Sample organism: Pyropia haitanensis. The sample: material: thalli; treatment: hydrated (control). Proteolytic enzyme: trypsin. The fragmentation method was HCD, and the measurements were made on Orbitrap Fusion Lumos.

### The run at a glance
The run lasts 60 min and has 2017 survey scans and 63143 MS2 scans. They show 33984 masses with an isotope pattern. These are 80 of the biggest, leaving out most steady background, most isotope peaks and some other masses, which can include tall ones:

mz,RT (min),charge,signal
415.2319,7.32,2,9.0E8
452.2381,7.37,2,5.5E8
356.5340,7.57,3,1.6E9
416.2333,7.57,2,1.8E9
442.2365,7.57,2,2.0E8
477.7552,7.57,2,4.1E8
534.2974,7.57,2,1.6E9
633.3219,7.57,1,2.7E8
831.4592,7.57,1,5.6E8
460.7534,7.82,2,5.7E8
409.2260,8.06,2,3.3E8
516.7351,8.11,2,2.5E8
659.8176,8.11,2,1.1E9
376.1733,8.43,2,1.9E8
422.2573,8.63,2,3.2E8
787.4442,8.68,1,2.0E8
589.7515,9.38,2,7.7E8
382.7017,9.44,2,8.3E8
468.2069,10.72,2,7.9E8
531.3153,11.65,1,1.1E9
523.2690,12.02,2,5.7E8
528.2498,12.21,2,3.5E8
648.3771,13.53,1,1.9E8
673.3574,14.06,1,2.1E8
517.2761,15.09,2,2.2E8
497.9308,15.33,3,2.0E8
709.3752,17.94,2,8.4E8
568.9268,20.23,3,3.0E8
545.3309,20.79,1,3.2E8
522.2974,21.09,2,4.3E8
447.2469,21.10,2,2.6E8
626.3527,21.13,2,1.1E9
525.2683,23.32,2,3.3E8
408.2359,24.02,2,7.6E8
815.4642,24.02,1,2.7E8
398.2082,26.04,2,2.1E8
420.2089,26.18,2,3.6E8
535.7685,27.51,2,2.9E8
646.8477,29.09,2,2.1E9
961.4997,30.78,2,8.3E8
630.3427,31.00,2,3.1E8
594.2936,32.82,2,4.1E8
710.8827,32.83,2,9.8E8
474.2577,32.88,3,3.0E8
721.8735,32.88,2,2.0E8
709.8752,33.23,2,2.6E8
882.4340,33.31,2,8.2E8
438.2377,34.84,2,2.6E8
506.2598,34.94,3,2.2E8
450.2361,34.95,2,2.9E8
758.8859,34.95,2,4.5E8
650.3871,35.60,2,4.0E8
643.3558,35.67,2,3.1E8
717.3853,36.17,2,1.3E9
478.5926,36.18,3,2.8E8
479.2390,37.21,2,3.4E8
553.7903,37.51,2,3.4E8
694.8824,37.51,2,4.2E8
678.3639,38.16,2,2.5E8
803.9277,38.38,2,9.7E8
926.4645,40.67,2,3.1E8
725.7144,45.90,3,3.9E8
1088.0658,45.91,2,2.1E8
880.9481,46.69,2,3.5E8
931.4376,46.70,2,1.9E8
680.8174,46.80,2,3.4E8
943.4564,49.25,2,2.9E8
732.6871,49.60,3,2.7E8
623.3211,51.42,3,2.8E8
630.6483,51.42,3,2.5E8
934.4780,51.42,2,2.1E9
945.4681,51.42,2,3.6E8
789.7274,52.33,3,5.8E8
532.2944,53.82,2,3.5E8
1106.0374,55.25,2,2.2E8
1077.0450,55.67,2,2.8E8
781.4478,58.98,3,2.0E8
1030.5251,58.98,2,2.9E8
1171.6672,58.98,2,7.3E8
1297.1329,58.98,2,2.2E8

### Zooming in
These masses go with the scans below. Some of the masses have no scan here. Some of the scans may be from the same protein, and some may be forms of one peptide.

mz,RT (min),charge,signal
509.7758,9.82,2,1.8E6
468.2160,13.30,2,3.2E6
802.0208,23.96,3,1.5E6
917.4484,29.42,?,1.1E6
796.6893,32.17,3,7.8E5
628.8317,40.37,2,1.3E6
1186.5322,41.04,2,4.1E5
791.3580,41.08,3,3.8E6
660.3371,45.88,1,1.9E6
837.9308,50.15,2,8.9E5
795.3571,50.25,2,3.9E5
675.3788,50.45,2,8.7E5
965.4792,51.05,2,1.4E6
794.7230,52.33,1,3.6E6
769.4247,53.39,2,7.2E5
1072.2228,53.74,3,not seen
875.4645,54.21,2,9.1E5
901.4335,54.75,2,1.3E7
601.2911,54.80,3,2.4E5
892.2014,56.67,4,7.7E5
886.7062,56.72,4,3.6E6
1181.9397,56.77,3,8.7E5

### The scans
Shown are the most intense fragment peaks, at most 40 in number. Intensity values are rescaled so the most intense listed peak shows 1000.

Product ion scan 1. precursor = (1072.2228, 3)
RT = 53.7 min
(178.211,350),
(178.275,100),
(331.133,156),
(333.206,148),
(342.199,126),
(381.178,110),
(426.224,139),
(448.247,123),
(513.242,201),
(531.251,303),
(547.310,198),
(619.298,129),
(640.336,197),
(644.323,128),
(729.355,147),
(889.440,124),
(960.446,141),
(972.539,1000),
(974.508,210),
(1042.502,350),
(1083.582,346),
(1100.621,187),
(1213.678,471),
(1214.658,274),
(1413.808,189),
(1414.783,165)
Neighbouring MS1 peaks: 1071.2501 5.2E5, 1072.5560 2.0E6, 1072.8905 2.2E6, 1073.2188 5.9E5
Peak annotations: 448.247 -> y4, 531.251 -> b5, 547.310 -> y5, 640.336 -> internal-PSQIVD, 644.323 -> b6, 972.539 -> y9, 1083.582 -> y10-NH3, 1213.678 -> y11, 1413.808 -> y13
Peptide: LSSQDIPTPYNGSLEQATVIQPSQIVDSVK
Conf.: low
Source protein: Pyruvate dehydrogenase E1 component subunit beta (pdhB, Q1XDM1, Pyropia yezoensis), if the peptide is right

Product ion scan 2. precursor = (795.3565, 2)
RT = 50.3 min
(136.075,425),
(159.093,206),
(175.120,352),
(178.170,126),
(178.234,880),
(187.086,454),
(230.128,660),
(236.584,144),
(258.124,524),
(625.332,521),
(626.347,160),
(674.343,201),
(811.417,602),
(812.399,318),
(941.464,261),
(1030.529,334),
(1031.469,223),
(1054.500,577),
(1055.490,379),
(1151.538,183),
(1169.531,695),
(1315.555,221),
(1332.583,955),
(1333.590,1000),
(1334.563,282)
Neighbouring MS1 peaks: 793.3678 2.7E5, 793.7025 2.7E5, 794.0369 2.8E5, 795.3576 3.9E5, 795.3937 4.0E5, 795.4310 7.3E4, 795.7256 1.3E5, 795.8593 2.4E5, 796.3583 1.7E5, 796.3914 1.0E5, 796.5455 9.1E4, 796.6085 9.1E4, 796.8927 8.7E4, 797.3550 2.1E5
Peak annotations: 136.075 -> immonium Y, 159.093 -> immonium W, 175.120 -> y1, 230.128 -> a2, 258.124 -> b2, 625.332 -> y5, 811.417 -> y6, 1054.500 -> y8, 1169.531 -> y9, 1315.555 -> y10-NH3, 1332.583 -> y10, 1333.590 -> y10 isotope
Peptide: AWYDNEWSYSLR
Conf.: very high
Source protein: Uncharacterized protein (I4F81_009581, A0ACC3CAQ7, Pyropia yezoensis)

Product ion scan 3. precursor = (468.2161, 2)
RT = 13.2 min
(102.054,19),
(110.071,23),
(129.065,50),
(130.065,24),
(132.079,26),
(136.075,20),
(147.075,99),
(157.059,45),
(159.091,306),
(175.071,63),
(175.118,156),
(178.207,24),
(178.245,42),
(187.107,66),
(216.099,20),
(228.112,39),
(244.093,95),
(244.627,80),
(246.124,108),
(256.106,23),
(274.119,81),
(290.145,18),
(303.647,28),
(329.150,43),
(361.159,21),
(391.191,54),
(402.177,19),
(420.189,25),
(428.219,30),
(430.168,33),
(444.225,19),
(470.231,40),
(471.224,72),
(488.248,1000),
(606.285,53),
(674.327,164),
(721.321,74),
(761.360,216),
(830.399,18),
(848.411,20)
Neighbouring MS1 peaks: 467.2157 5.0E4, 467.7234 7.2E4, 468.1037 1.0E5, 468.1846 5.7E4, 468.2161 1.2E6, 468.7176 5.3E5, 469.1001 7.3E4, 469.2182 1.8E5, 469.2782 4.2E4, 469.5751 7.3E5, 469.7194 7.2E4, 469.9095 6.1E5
Peak annotations: 147.075 -> a2, 157.059 -> b2-H2O, 159.091 -> immonium W, 175.071 -> b2, 175.118 -> y1, 244.093 -> b3-H2O, 244.627 -> y4^2+, 246.124 -> internal-SW-CO, 256.106 -> internal-SW-H2O, 274.119 -> internal-SW, 290.145 -> y2, 329.150 -> y5-NH3^2+, 391.191 -> y3, 430.168 -> b4-H2O, 470.231 -> y4-H2O, 471.224 -> y4-NH3, 488.248 -> y4, 674.327 -> y5, 761.360 -> y6
Peptide: SSSWPTDR
Conf.: very high
Source protein: Uncharacterized protein (I4F81_004963, A0ACC3BXF7, Pyropia yezoensis)

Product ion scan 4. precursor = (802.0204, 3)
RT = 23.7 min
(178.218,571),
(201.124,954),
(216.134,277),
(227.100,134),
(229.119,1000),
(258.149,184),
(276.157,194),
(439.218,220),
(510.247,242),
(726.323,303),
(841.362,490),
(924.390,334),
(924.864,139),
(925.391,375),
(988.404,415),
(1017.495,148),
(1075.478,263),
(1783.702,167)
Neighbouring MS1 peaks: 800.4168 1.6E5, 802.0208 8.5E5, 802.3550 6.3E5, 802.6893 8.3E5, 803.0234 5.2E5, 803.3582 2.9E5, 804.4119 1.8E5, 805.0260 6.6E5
Peak annotations: 201.124 -> a2, 216.134 -> internal-SK, 229.119 -> b2, 258.149 -> y2-H2O, 276.157 -> y2, 439.218 -> y3, 510.247 -> y4, 726.323 -> y6, 841.362 -> y7, 988.404 -> y8
Peptide: VELSKPEEM[+15.9949]DELM[+15.9949]DSEAYEK
Conf.: high
Source protein: Uncharacterized protein (I4F81_004963, A0ACC3BXF7, Pyropia yezoensis)

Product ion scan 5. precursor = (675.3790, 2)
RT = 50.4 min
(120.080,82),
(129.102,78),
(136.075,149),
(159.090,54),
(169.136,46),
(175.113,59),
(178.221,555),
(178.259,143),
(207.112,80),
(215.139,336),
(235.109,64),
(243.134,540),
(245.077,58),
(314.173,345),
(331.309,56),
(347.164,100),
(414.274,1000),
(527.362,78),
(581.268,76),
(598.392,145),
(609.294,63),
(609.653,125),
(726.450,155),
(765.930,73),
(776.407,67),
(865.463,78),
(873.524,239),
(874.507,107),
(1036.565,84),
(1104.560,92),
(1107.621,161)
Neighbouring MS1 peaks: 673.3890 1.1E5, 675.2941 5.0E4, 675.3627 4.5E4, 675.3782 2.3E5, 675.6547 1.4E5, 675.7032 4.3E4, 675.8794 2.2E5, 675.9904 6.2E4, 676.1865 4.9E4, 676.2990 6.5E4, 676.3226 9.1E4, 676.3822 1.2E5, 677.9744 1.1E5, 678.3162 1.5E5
Peak annotations: 120.080 -> immonium F, 129.102 -> y1-H2O, 136.075 -> immonium Y, 207.112 -> internal-AY-CO, 215.139 -> a2, 235.109 -> internal-AY, 243.134 -> b2, 314.173 -> b3, 414.274 -> y4, 527.362 -> y5, 598.392 -> y6, 726.450 -> y7, 873.524 -> y8, 1036.565 -> y9, 1107.621 -> y10
Peptide: LEAYFQAIPGLK
Conf.: very high
Source protein: Pyruvate dehydrogenase E1 component subunit beta (pdhB, Q1XDM1, Pyropia yezoensis)

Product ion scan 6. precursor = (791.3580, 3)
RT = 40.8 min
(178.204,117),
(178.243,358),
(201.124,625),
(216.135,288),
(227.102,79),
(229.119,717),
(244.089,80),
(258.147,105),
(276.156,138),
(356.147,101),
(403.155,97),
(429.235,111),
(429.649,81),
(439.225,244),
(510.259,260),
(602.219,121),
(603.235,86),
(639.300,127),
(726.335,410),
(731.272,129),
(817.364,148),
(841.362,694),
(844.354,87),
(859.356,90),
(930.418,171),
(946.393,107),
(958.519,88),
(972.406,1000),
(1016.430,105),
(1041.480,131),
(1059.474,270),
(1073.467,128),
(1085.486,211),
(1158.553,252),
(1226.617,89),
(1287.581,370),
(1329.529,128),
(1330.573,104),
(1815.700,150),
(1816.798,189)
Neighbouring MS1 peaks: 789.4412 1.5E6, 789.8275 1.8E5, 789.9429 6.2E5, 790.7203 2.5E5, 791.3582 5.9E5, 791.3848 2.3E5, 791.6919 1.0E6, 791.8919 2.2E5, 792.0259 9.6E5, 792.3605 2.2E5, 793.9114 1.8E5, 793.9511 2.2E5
Compared with scan 4, the neutral mass is about 31.99 Da lighter. Recurring here: that scan's b2, y2, y3, y4, y6 and y7.
Peak annotations: 201.124 -> a2, 216.135 -> internal-SK, 227.102 -> internal-PE, 229.119 -> b2, 258.147 -> y2-H2O, 276.156 -> y2, 356.147 -> internal-PEE, 429.235 -> b4, 439.225 -> y3, 510.259 -> y4, 602.219 -> internal-PEEMD, 639.300 -> y5, 726.335 -> y6, 841.362 -> y7, 972.406 -> y8, 1085.486 -> y9, 1158.553 -> b10, 1287.581 -> b11
Peptide: VELSKPEEMDELMDSEAYEK
Conf.: very high
Source protein: Uncharacterized protein (I4F81_004963, A0ACC3BXF7, Pyropia yezoensis)

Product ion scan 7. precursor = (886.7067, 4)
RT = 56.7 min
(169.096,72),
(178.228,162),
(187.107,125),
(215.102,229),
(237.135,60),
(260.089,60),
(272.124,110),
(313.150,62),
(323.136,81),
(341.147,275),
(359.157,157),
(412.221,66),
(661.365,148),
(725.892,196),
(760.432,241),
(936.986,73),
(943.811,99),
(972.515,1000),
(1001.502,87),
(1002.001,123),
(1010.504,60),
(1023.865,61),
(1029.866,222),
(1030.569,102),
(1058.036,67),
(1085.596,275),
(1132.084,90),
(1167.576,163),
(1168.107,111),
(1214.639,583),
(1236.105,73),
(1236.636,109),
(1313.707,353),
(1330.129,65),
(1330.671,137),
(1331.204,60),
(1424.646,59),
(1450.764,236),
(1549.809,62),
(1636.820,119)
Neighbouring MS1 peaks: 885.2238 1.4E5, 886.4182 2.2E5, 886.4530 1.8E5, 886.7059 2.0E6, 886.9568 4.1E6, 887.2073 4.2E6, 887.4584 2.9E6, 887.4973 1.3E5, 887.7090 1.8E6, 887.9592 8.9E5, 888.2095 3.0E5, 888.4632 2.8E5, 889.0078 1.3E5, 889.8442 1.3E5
Peak annotations: 187.107 -> a2, 215.102 -> b2, 237.135 -> internal-VH, 260.089 -> internal-DGS, 272.124 -> b3, 341.147 -> b4-H2O, 359.157 -> b4, 661.365 -> y7, 725.892 -> y14^2+, 760.432 -> y8, 943.811 -> y28^3+, 972.515 -> y10, 1085.596 -> y11, 1132.084 -> y22^2+, 1214.639 -> y12, 1313.707 -> y13, 1450.764 -> y14, 1549.809 -> y15, 1636.820 -> y33^2+
Peptide: VDGSVGTVGITSHAADELGDIVHVELPDVGASVTAR
Conf.: high
Source protein: Uncharacterized protein (I4F81_004963, A0ACC3BXF7, Pyropia yezoensis)

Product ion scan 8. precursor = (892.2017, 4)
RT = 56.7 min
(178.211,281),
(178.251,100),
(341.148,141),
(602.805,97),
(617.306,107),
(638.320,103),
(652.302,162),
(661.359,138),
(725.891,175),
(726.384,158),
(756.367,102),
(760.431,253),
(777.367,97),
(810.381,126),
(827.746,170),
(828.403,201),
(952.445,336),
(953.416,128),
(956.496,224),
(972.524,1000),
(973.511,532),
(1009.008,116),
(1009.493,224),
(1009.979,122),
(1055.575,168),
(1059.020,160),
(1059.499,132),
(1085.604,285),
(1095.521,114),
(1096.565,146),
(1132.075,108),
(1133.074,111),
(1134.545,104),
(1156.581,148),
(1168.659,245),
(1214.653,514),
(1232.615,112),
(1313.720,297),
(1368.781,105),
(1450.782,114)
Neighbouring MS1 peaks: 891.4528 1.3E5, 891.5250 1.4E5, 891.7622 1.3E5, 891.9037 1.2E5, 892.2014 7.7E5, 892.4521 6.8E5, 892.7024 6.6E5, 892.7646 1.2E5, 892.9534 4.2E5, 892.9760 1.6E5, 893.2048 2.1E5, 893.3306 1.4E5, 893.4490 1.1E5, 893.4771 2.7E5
Peak annotations: 661.359 -> y7, 725.891 -> y14^2+, 760.431 -> y8, 827.746 -> b25^3+, 952.445 -> b20^2+, 972.524 -> y10, 1085.604 -> y11, 1095.521 -> b12, 1096.565 -> y21^2+, 1132.075 -> y22^2+, 1214.653 -> y12, 1232.615 -> b13, 1313.720 -> y13, 1450.782 -> y14
Peptide: VDGSVGTVGITSHAADELGDIVHVELPDVGASVTAR, carrying a sodium ion in place of a proton (+21.982 Da) at an undetermined site
Conf.: low
Source protein: Uncharacterized protein (I4F81_004963, A0ACC3BXF7, Pyropia yezoensis), if the peptide is right

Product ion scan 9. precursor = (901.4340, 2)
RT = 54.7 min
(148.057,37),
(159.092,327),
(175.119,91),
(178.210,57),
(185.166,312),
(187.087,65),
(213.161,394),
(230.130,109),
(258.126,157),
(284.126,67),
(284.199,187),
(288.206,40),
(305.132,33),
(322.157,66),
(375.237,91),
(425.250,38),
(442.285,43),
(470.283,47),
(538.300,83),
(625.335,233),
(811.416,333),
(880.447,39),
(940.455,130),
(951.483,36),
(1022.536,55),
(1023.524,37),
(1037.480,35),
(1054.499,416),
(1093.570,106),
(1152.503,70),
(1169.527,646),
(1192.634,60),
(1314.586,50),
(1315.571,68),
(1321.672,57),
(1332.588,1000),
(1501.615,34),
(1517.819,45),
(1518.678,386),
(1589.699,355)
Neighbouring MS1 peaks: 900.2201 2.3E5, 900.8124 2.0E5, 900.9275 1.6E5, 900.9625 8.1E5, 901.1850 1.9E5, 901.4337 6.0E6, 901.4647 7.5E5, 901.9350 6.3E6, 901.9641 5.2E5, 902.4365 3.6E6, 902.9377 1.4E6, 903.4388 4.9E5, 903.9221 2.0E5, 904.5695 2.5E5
Compared with scan 2, this peptide measures about 212.15 Da heavier. Shared peaks include scan 2's y1, y5, y6, y8, y9 and y10. Shifted by that mass: scan 2's b2 to 470.283 (b4 here).
Peak annotations: 159.092 -> immonium W, 175.119 -> y1, 185.166 -> a2, 213.161 -> b2, 230.130 -> internal-AW-CO, 258.126 -> internal-AW, 284.199 -> b3, 288.206 -> y2, 375.237 -> y3, 442.285 -> a4, 470.283 -> b4, 538.300 -> y4, 625.335 -> y5, 811.416 -> y6, 940.455 -> y7, 1037.480 -> y8-NH3, 1054.499 -> y8, 1152.503 -> y9-NH3, 1169.527 -> y9, 1314.586 -> y10-H2O, 1315.571 -> y10-NH3, 1332.588 -> y10, 1518.678 -> y11, 1589.699 -> y12
Peptide: VLAWYDNEWSYSLR
Conf.: very high
Source protein: Uncharacterized protein (I4F81_009581, A0ACC3CAQ7, Pyropia yezoensis)

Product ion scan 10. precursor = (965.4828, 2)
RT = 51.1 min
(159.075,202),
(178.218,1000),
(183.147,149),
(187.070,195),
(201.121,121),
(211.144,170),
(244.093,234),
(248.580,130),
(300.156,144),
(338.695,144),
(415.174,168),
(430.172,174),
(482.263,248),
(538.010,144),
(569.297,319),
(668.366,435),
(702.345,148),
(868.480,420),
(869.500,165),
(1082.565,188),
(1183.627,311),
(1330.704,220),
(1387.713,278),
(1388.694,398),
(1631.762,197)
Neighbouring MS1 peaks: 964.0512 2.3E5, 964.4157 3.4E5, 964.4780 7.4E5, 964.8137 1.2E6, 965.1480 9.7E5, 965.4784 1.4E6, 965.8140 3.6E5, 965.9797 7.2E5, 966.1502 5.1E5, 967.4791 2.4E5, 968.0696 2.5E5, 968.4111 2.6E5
Peak annotations: 159.075 -> a2, 187.070 -> b2, 201.121 -> y2-NH3, 244.093 -> internal-DGA, 300.156 -> b3, 415.174 -> b4, 482.263 -> y4, 569.297 -> y5, 668.366 -> y6, 868.480 -> y8, 1082.565 -> y10, 1183.627 -> y11, 1330.704 -> y12, 1387.713 -> y13
Peptide: DALDGAGFTDVSIVSYTAK
Conf.: very high
Source protein: Uncharacterized protein (I4F81_000068, A0ACC3BIW6, Pyropia yezoensis)

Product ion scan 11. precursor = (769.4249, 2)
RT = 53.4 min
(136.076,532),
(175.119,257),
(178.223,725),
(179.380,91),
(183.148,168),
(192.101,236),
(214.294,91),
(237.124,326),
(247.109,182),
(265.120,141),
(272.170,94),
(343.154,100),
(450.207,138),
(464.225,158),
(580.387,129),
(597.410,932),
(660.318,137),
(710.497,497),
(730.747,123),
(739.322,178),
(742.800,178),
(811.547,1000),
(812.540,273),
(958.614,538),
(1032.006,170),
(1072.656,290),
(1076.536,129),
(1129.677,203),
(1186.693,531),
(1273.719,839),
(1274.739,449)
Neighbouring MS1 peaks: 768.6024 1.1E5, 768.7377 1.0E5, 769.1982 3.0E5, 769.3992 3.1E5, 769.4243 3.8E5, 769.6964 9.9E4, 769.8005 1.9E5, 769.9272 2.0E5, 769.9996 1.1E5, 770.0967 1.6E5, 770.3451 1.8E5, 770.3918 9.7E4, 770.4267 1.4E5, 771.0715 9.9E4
Peak annotations: 136.076 -> immonium Y, 175.119 -> y1, 237.124 -> a2, 247.109 -> b2-H2O, 265.120 -> b2, 580.387 -> y5-NH3, 597.410 -> y5, 710.497 -> y6, 811.547 -> y7, 958.614 -> y8, 1072.656 -> y9, 1129.677 -> y10, 1186.693 -> y11, 1273.719 -> y12
Peptide: YTSGGNFTLPLVIR
Conf.: very high
Source protein: Pyruvate dehydrogenase E1 component subunit beta (pdhB, Q1XDM1, Pyropia yezoensis)

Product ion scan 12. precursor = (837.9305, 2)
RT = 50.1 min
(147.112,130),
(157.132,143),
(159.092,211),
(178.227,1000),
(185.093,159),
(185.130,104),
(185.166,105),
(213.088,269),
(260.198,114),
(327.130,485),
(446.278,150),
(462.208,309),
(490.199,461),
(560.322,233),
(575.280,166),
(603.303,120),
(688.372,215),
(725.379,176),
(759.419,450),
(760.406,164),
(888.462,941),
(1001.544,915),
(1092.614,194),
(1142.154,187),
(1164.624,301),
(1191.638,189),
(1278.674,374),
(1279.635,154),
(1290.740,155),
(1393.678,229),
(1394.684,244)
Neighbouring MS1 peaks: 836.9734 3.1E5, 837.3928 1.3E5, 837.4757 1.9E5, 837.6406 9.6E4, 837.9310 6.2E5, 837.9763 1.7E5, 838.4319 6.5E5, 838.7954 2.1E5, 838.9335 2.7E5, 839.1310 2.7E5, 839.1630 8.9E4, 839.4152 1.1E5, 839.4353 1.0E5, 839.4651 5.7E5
Peak annotations: 147.112 -> y1, 157.132 -> a2, 159.092 -> immonium W, 185.093 -> internal-PD-CO, 185.130 -> b2, 213.088 -> internal-PD, 260.198 -> y2, 327.130 -> internal-PDN, 446.278 -> y3, 490.199 -> internal-PDNY, 560.322 -> y4, 759.419 -> y6, 888.462 -> y7, 1001.544 -> y8, 1393.678 -> y11, 1394.684 -> y11 isotope
Peptide: LAPDNYIEAQNWLK
Conf.: very high
Source protein: Photosystem I assembly protein Ycf3 (ycf3, Q1XDM9, Pyropia yezoensis)

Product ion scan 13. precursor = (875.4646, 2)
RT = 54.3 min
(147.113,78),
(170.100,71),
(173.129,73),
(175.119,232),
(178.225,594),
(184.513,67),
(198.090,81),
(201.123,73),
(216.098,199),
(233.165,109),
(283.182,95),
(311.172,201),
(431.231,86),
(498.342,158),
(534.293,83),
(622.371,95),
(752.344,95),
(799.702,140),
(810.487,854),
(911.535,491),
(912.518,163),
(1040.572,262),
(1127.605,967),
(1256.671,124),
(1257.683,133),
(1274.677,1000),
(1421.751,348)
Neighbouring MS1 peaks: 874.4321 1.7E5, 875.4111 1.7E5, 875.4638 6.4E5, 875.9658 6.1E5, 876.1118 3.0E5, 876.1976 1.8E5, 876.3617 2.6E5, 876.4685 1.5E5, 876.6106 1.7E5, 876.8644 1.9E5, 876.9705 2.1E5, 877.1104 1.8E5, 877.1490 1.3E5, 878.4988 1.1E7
Peak annotations: 173.129 -> internal-SL-CO, 175.119 -> y1, 198.090 -> b3-H2O, 201.123 -> internal-SL, 216.098 -> b3, 311.172 -> b4-H2O, 498.342 -> y4, 810.487 -> y7, 911.535 -> y8, 1040.572 -> y9, 1127.605 -> y10, 1256.671 -> y11-H2O, 1257.683 -> y11-H2O isotope, 1274.677 -> y11, 1421.751 -> y12
Peptide: GASLFFSETPTNPLIR
Conf.: very high
Source protein: Uncharacterized protein (I4F81_001118, A0ACC3BKR7, Pyropia yezoensis)

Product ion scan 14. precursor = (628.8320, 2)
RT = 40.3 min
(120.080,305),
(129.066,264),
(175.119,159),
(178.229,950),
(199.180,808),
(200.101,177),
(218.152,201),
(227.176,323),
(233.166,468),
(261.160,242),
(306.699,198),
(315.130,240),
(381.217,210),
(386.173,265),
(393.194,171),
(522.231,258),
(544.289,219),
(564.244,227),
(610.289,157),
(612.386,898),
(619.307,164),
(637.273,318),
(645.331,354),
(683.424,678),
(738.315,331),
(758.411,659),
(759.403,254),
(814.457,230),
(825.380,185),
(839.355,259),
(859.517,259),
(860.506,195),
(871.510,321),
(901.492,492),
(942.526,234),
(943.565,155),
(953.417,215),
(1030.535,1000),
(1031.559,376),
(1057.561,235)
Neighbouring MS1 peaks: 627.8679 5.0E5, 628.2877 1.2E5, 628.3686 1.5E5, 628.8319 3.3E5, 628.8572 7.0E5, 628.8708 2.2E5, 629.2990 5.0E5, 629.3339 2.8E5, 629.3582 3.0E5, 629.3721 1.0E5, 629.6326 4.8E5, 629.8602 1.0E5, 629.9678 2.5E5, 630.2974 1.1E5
Peak annotations: 129.066 -> b2, 200.101 -> b3, 218.152 -> y2, 315.130 -> b4, 381.217 -> y3, 386.173 -> b5, 645.331 -> y5, 758.411 -> y6, 871.510 -> y7, 942.526 -> y8, 1057.561 -> y9
Peptide: AGADAILTYYAK
Conf.: very high
Source protein: Uncharacterized protein (I4F81_000068, A0ACC3BIW6, Pyropia yezoensis)
Probably mixed in: LIESMAPGIIGR, 2+, precursor 628.86. Ions: 175.119 -> y1, 227.176 -> b2, 612.386 -> y6, 683.424 -> y7, 901.492 -> y9, 1030.535 -> y10

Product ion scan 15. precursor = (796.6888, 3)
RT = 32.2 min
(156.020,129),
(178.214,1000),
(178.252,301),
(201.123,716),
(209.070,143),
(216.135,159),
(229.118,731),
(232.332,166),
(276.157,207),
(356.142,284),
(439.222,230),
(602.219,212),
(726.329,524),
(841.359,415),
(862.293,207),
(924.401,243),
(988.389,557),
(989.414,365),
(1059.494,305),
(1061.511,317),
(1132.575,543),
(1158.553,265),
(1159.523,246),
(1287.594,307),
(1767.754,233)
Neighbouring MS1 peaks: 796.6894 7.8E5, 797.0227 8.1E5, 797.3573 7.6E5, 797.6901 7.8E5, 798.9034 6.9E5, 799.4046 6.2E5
Compared with scan 4, this peptide measures about 15.99 Da lighter. Recurring here: that scan's b2, y2, y3, y6, y7 and y8.
Peak annotations: 201.123 -> a2, 216.135 -> internal-SK, 229.118 -> b2, 276.157 -> y2, 439.222 -> y3, 726.329 -> y6, 841.359 -> y7, 924.401 -> y8-CH4SO, 988.389 -> y8, 1158.553 -> b10, 1287.594 -> b11
Peptide: VELSKPEEMDELM[+15.9949]DSEAYEK
Conf.: high
Source protein: Uncharacterized protein (I4F81_004963, A0ACC3BXF7, Pyropia yezoensis)

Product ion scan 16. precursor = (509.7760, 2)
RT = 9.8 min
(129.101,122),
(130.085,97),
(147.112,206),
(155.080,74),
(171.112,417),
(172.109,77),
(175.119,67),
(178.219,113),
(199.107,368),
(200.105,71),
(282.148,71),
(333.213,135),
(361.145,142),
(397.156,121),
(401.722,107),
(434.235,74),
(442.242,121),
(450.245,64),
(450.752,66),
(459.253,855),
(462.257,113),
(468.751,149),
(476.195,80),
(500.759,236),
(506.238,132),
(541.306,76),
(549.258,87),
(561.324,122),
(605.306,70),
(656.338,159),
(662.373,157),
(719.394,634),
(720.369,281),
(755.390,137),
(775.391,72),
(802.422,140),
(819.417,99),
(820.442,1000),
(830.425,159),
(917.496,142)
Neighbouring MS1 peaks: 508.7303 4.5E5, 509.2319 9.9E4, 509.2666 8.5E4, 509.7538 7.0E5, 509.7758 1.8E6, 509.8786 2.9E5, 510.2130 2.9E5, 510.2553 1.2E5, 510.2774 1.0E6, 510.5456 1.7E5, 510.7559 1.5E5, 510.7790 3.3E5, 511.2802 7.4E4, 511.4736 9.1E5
Peak annotations: 129.101 -> y1-H2O, 130.085 -> y1-NH3, 147.112 -> y1, 171.112 -> a2, 199.107 -> b2, 282.148 -> b3-H2O, 333.213 -> y3, 401.722 -> y8-H2O^2+, 450.245 -> y9-H2O^2+, 459.253 -> y9^2+, 462.257 -> y4, 561.324 -> y5, 662.373 -> y6, 719.394 -> y7, 820.442 -> y8, 917.496 -> y9
Peptide: TPTGTVESVK
Conf.: very high
Source protein: Uncharacterized protein (I4F81_004963, A0ACC3BXF7, Pyropia yezoensis)

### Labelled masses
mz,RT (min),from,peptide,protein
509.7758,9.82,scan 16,TPTGTVESVK,Uncharacterized protein (A0ACC3BXF7)
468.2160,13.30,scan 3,SSSWPTDR,Uncharacterized protein (A0ACC3BXF7)
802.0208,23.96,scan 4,VELSKPEEM[+15.9949]DELM[+15.9949]DSEAYEK,Uncharacterized protein (A0ACC3BXF7)
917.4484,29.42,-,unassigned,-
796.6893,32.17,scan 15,VELSKPEEMDELM[+15.9949]DSEAYEK,Uncharacterized protein (A0ACC3BXF7)
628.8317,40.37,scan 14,AGADAILTYYAK,Uncharacterized protein (A0ACC3BIW6)
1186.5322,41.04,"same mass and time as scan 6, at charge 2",VELSKPEEMDELMDSEAYEK,Uncharacterized protein (A0ACC3BXF7)
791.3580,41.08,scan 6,VELSKPEEMDELMDSEAYEK,Uncharacterized protein (A0ACC3BXF7)
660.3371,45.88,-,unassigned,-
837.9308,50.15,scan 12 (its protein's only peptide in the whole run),LAPDNYIEAQNWLK,ycf3 (rests on one peptide)
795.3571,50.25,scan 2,AWYDNEWSYSLR,Uncharacterized protein (A0ACC3CAQ7)
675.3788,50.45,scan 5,LEAYFQAIPGLK,pdhB
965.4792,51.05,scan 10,DALDGAGFTDVSIVSYTAK,Uncharacterized protein (A0ACC3BIW6)
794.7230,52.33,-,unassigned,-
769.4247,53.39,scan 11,YTSGGNFTLPLVIR,pdhB
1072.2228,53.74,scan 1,LSSQDIPTPYNGSLEQATVIQPSQIVDSVK (uncertain),"pdhB, if the peptide is right"
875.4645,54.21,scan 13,GASLFFSETPTNPLIR,Uncharacterized protein (A0ACC3BKR7)
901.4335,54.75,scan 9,VLAWYDNEWSYSLR,Uncharacterized protein (A0ACC3CAQ7)
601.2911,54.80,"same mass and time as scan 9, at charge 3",VLAWYDNEWSYSLR,Uncharacterized protein (A0ACC3CAQ7)
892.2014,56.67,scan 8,VDGSVGTVGITSHAADELGDIVHVELPDVGASVTAR with a sodium ion in place of a proton (+21.982 Da); the site is not settled (only a guess),"Uncharacterized protein (A0ACC3BXF7), if the peptide is right"
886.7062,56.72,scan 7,VDGSVGTVGITSHAADELGDIVHVELPDVGASVTAR,Uncharacterized protein (A0ACC3BXF7)
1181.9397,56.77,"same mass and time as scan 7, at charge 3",VDGSVGTVGITSHAADELGDIVHVELPDVGASVTAR,Uncharacterized protein (A0ACC3BXF7)

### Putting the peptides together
- Scans 2 and 9: 2 peptides of Uncharacterized protein (I4F81_009581, A0ACC3CAQ7, Pyropia yezoensis). These scans cover residues 384-397 of its 410 residues.
- Scans 3, 4, 6, 7, 15 and 16: 4 peptides of Uncharacterized protein (I4F81_004963, A0ACC3BXF7, Pyropia yezoensis). These scans cover residues 45-52, 63-108 and 148-167 of its 172 residues. Scan 8 may belong here too.
- Scans 5 and 11: 2 peptides of Pyruvate dehydrogenase E1 component subunit beta (pdhB, Q1XDM1, Pyropia yezoensis). These scans cover residues 103-116 and 133-144 of its 331 residues. Scan 1 may belong here too.
- Scans 10 and 14: 2 peptides of Uncharacterized protein (I4F81_000068, A0ACC3BIW6, Pyropia yezoensis). These scans cover residues 264-282 and 397-408 of its 416 residues.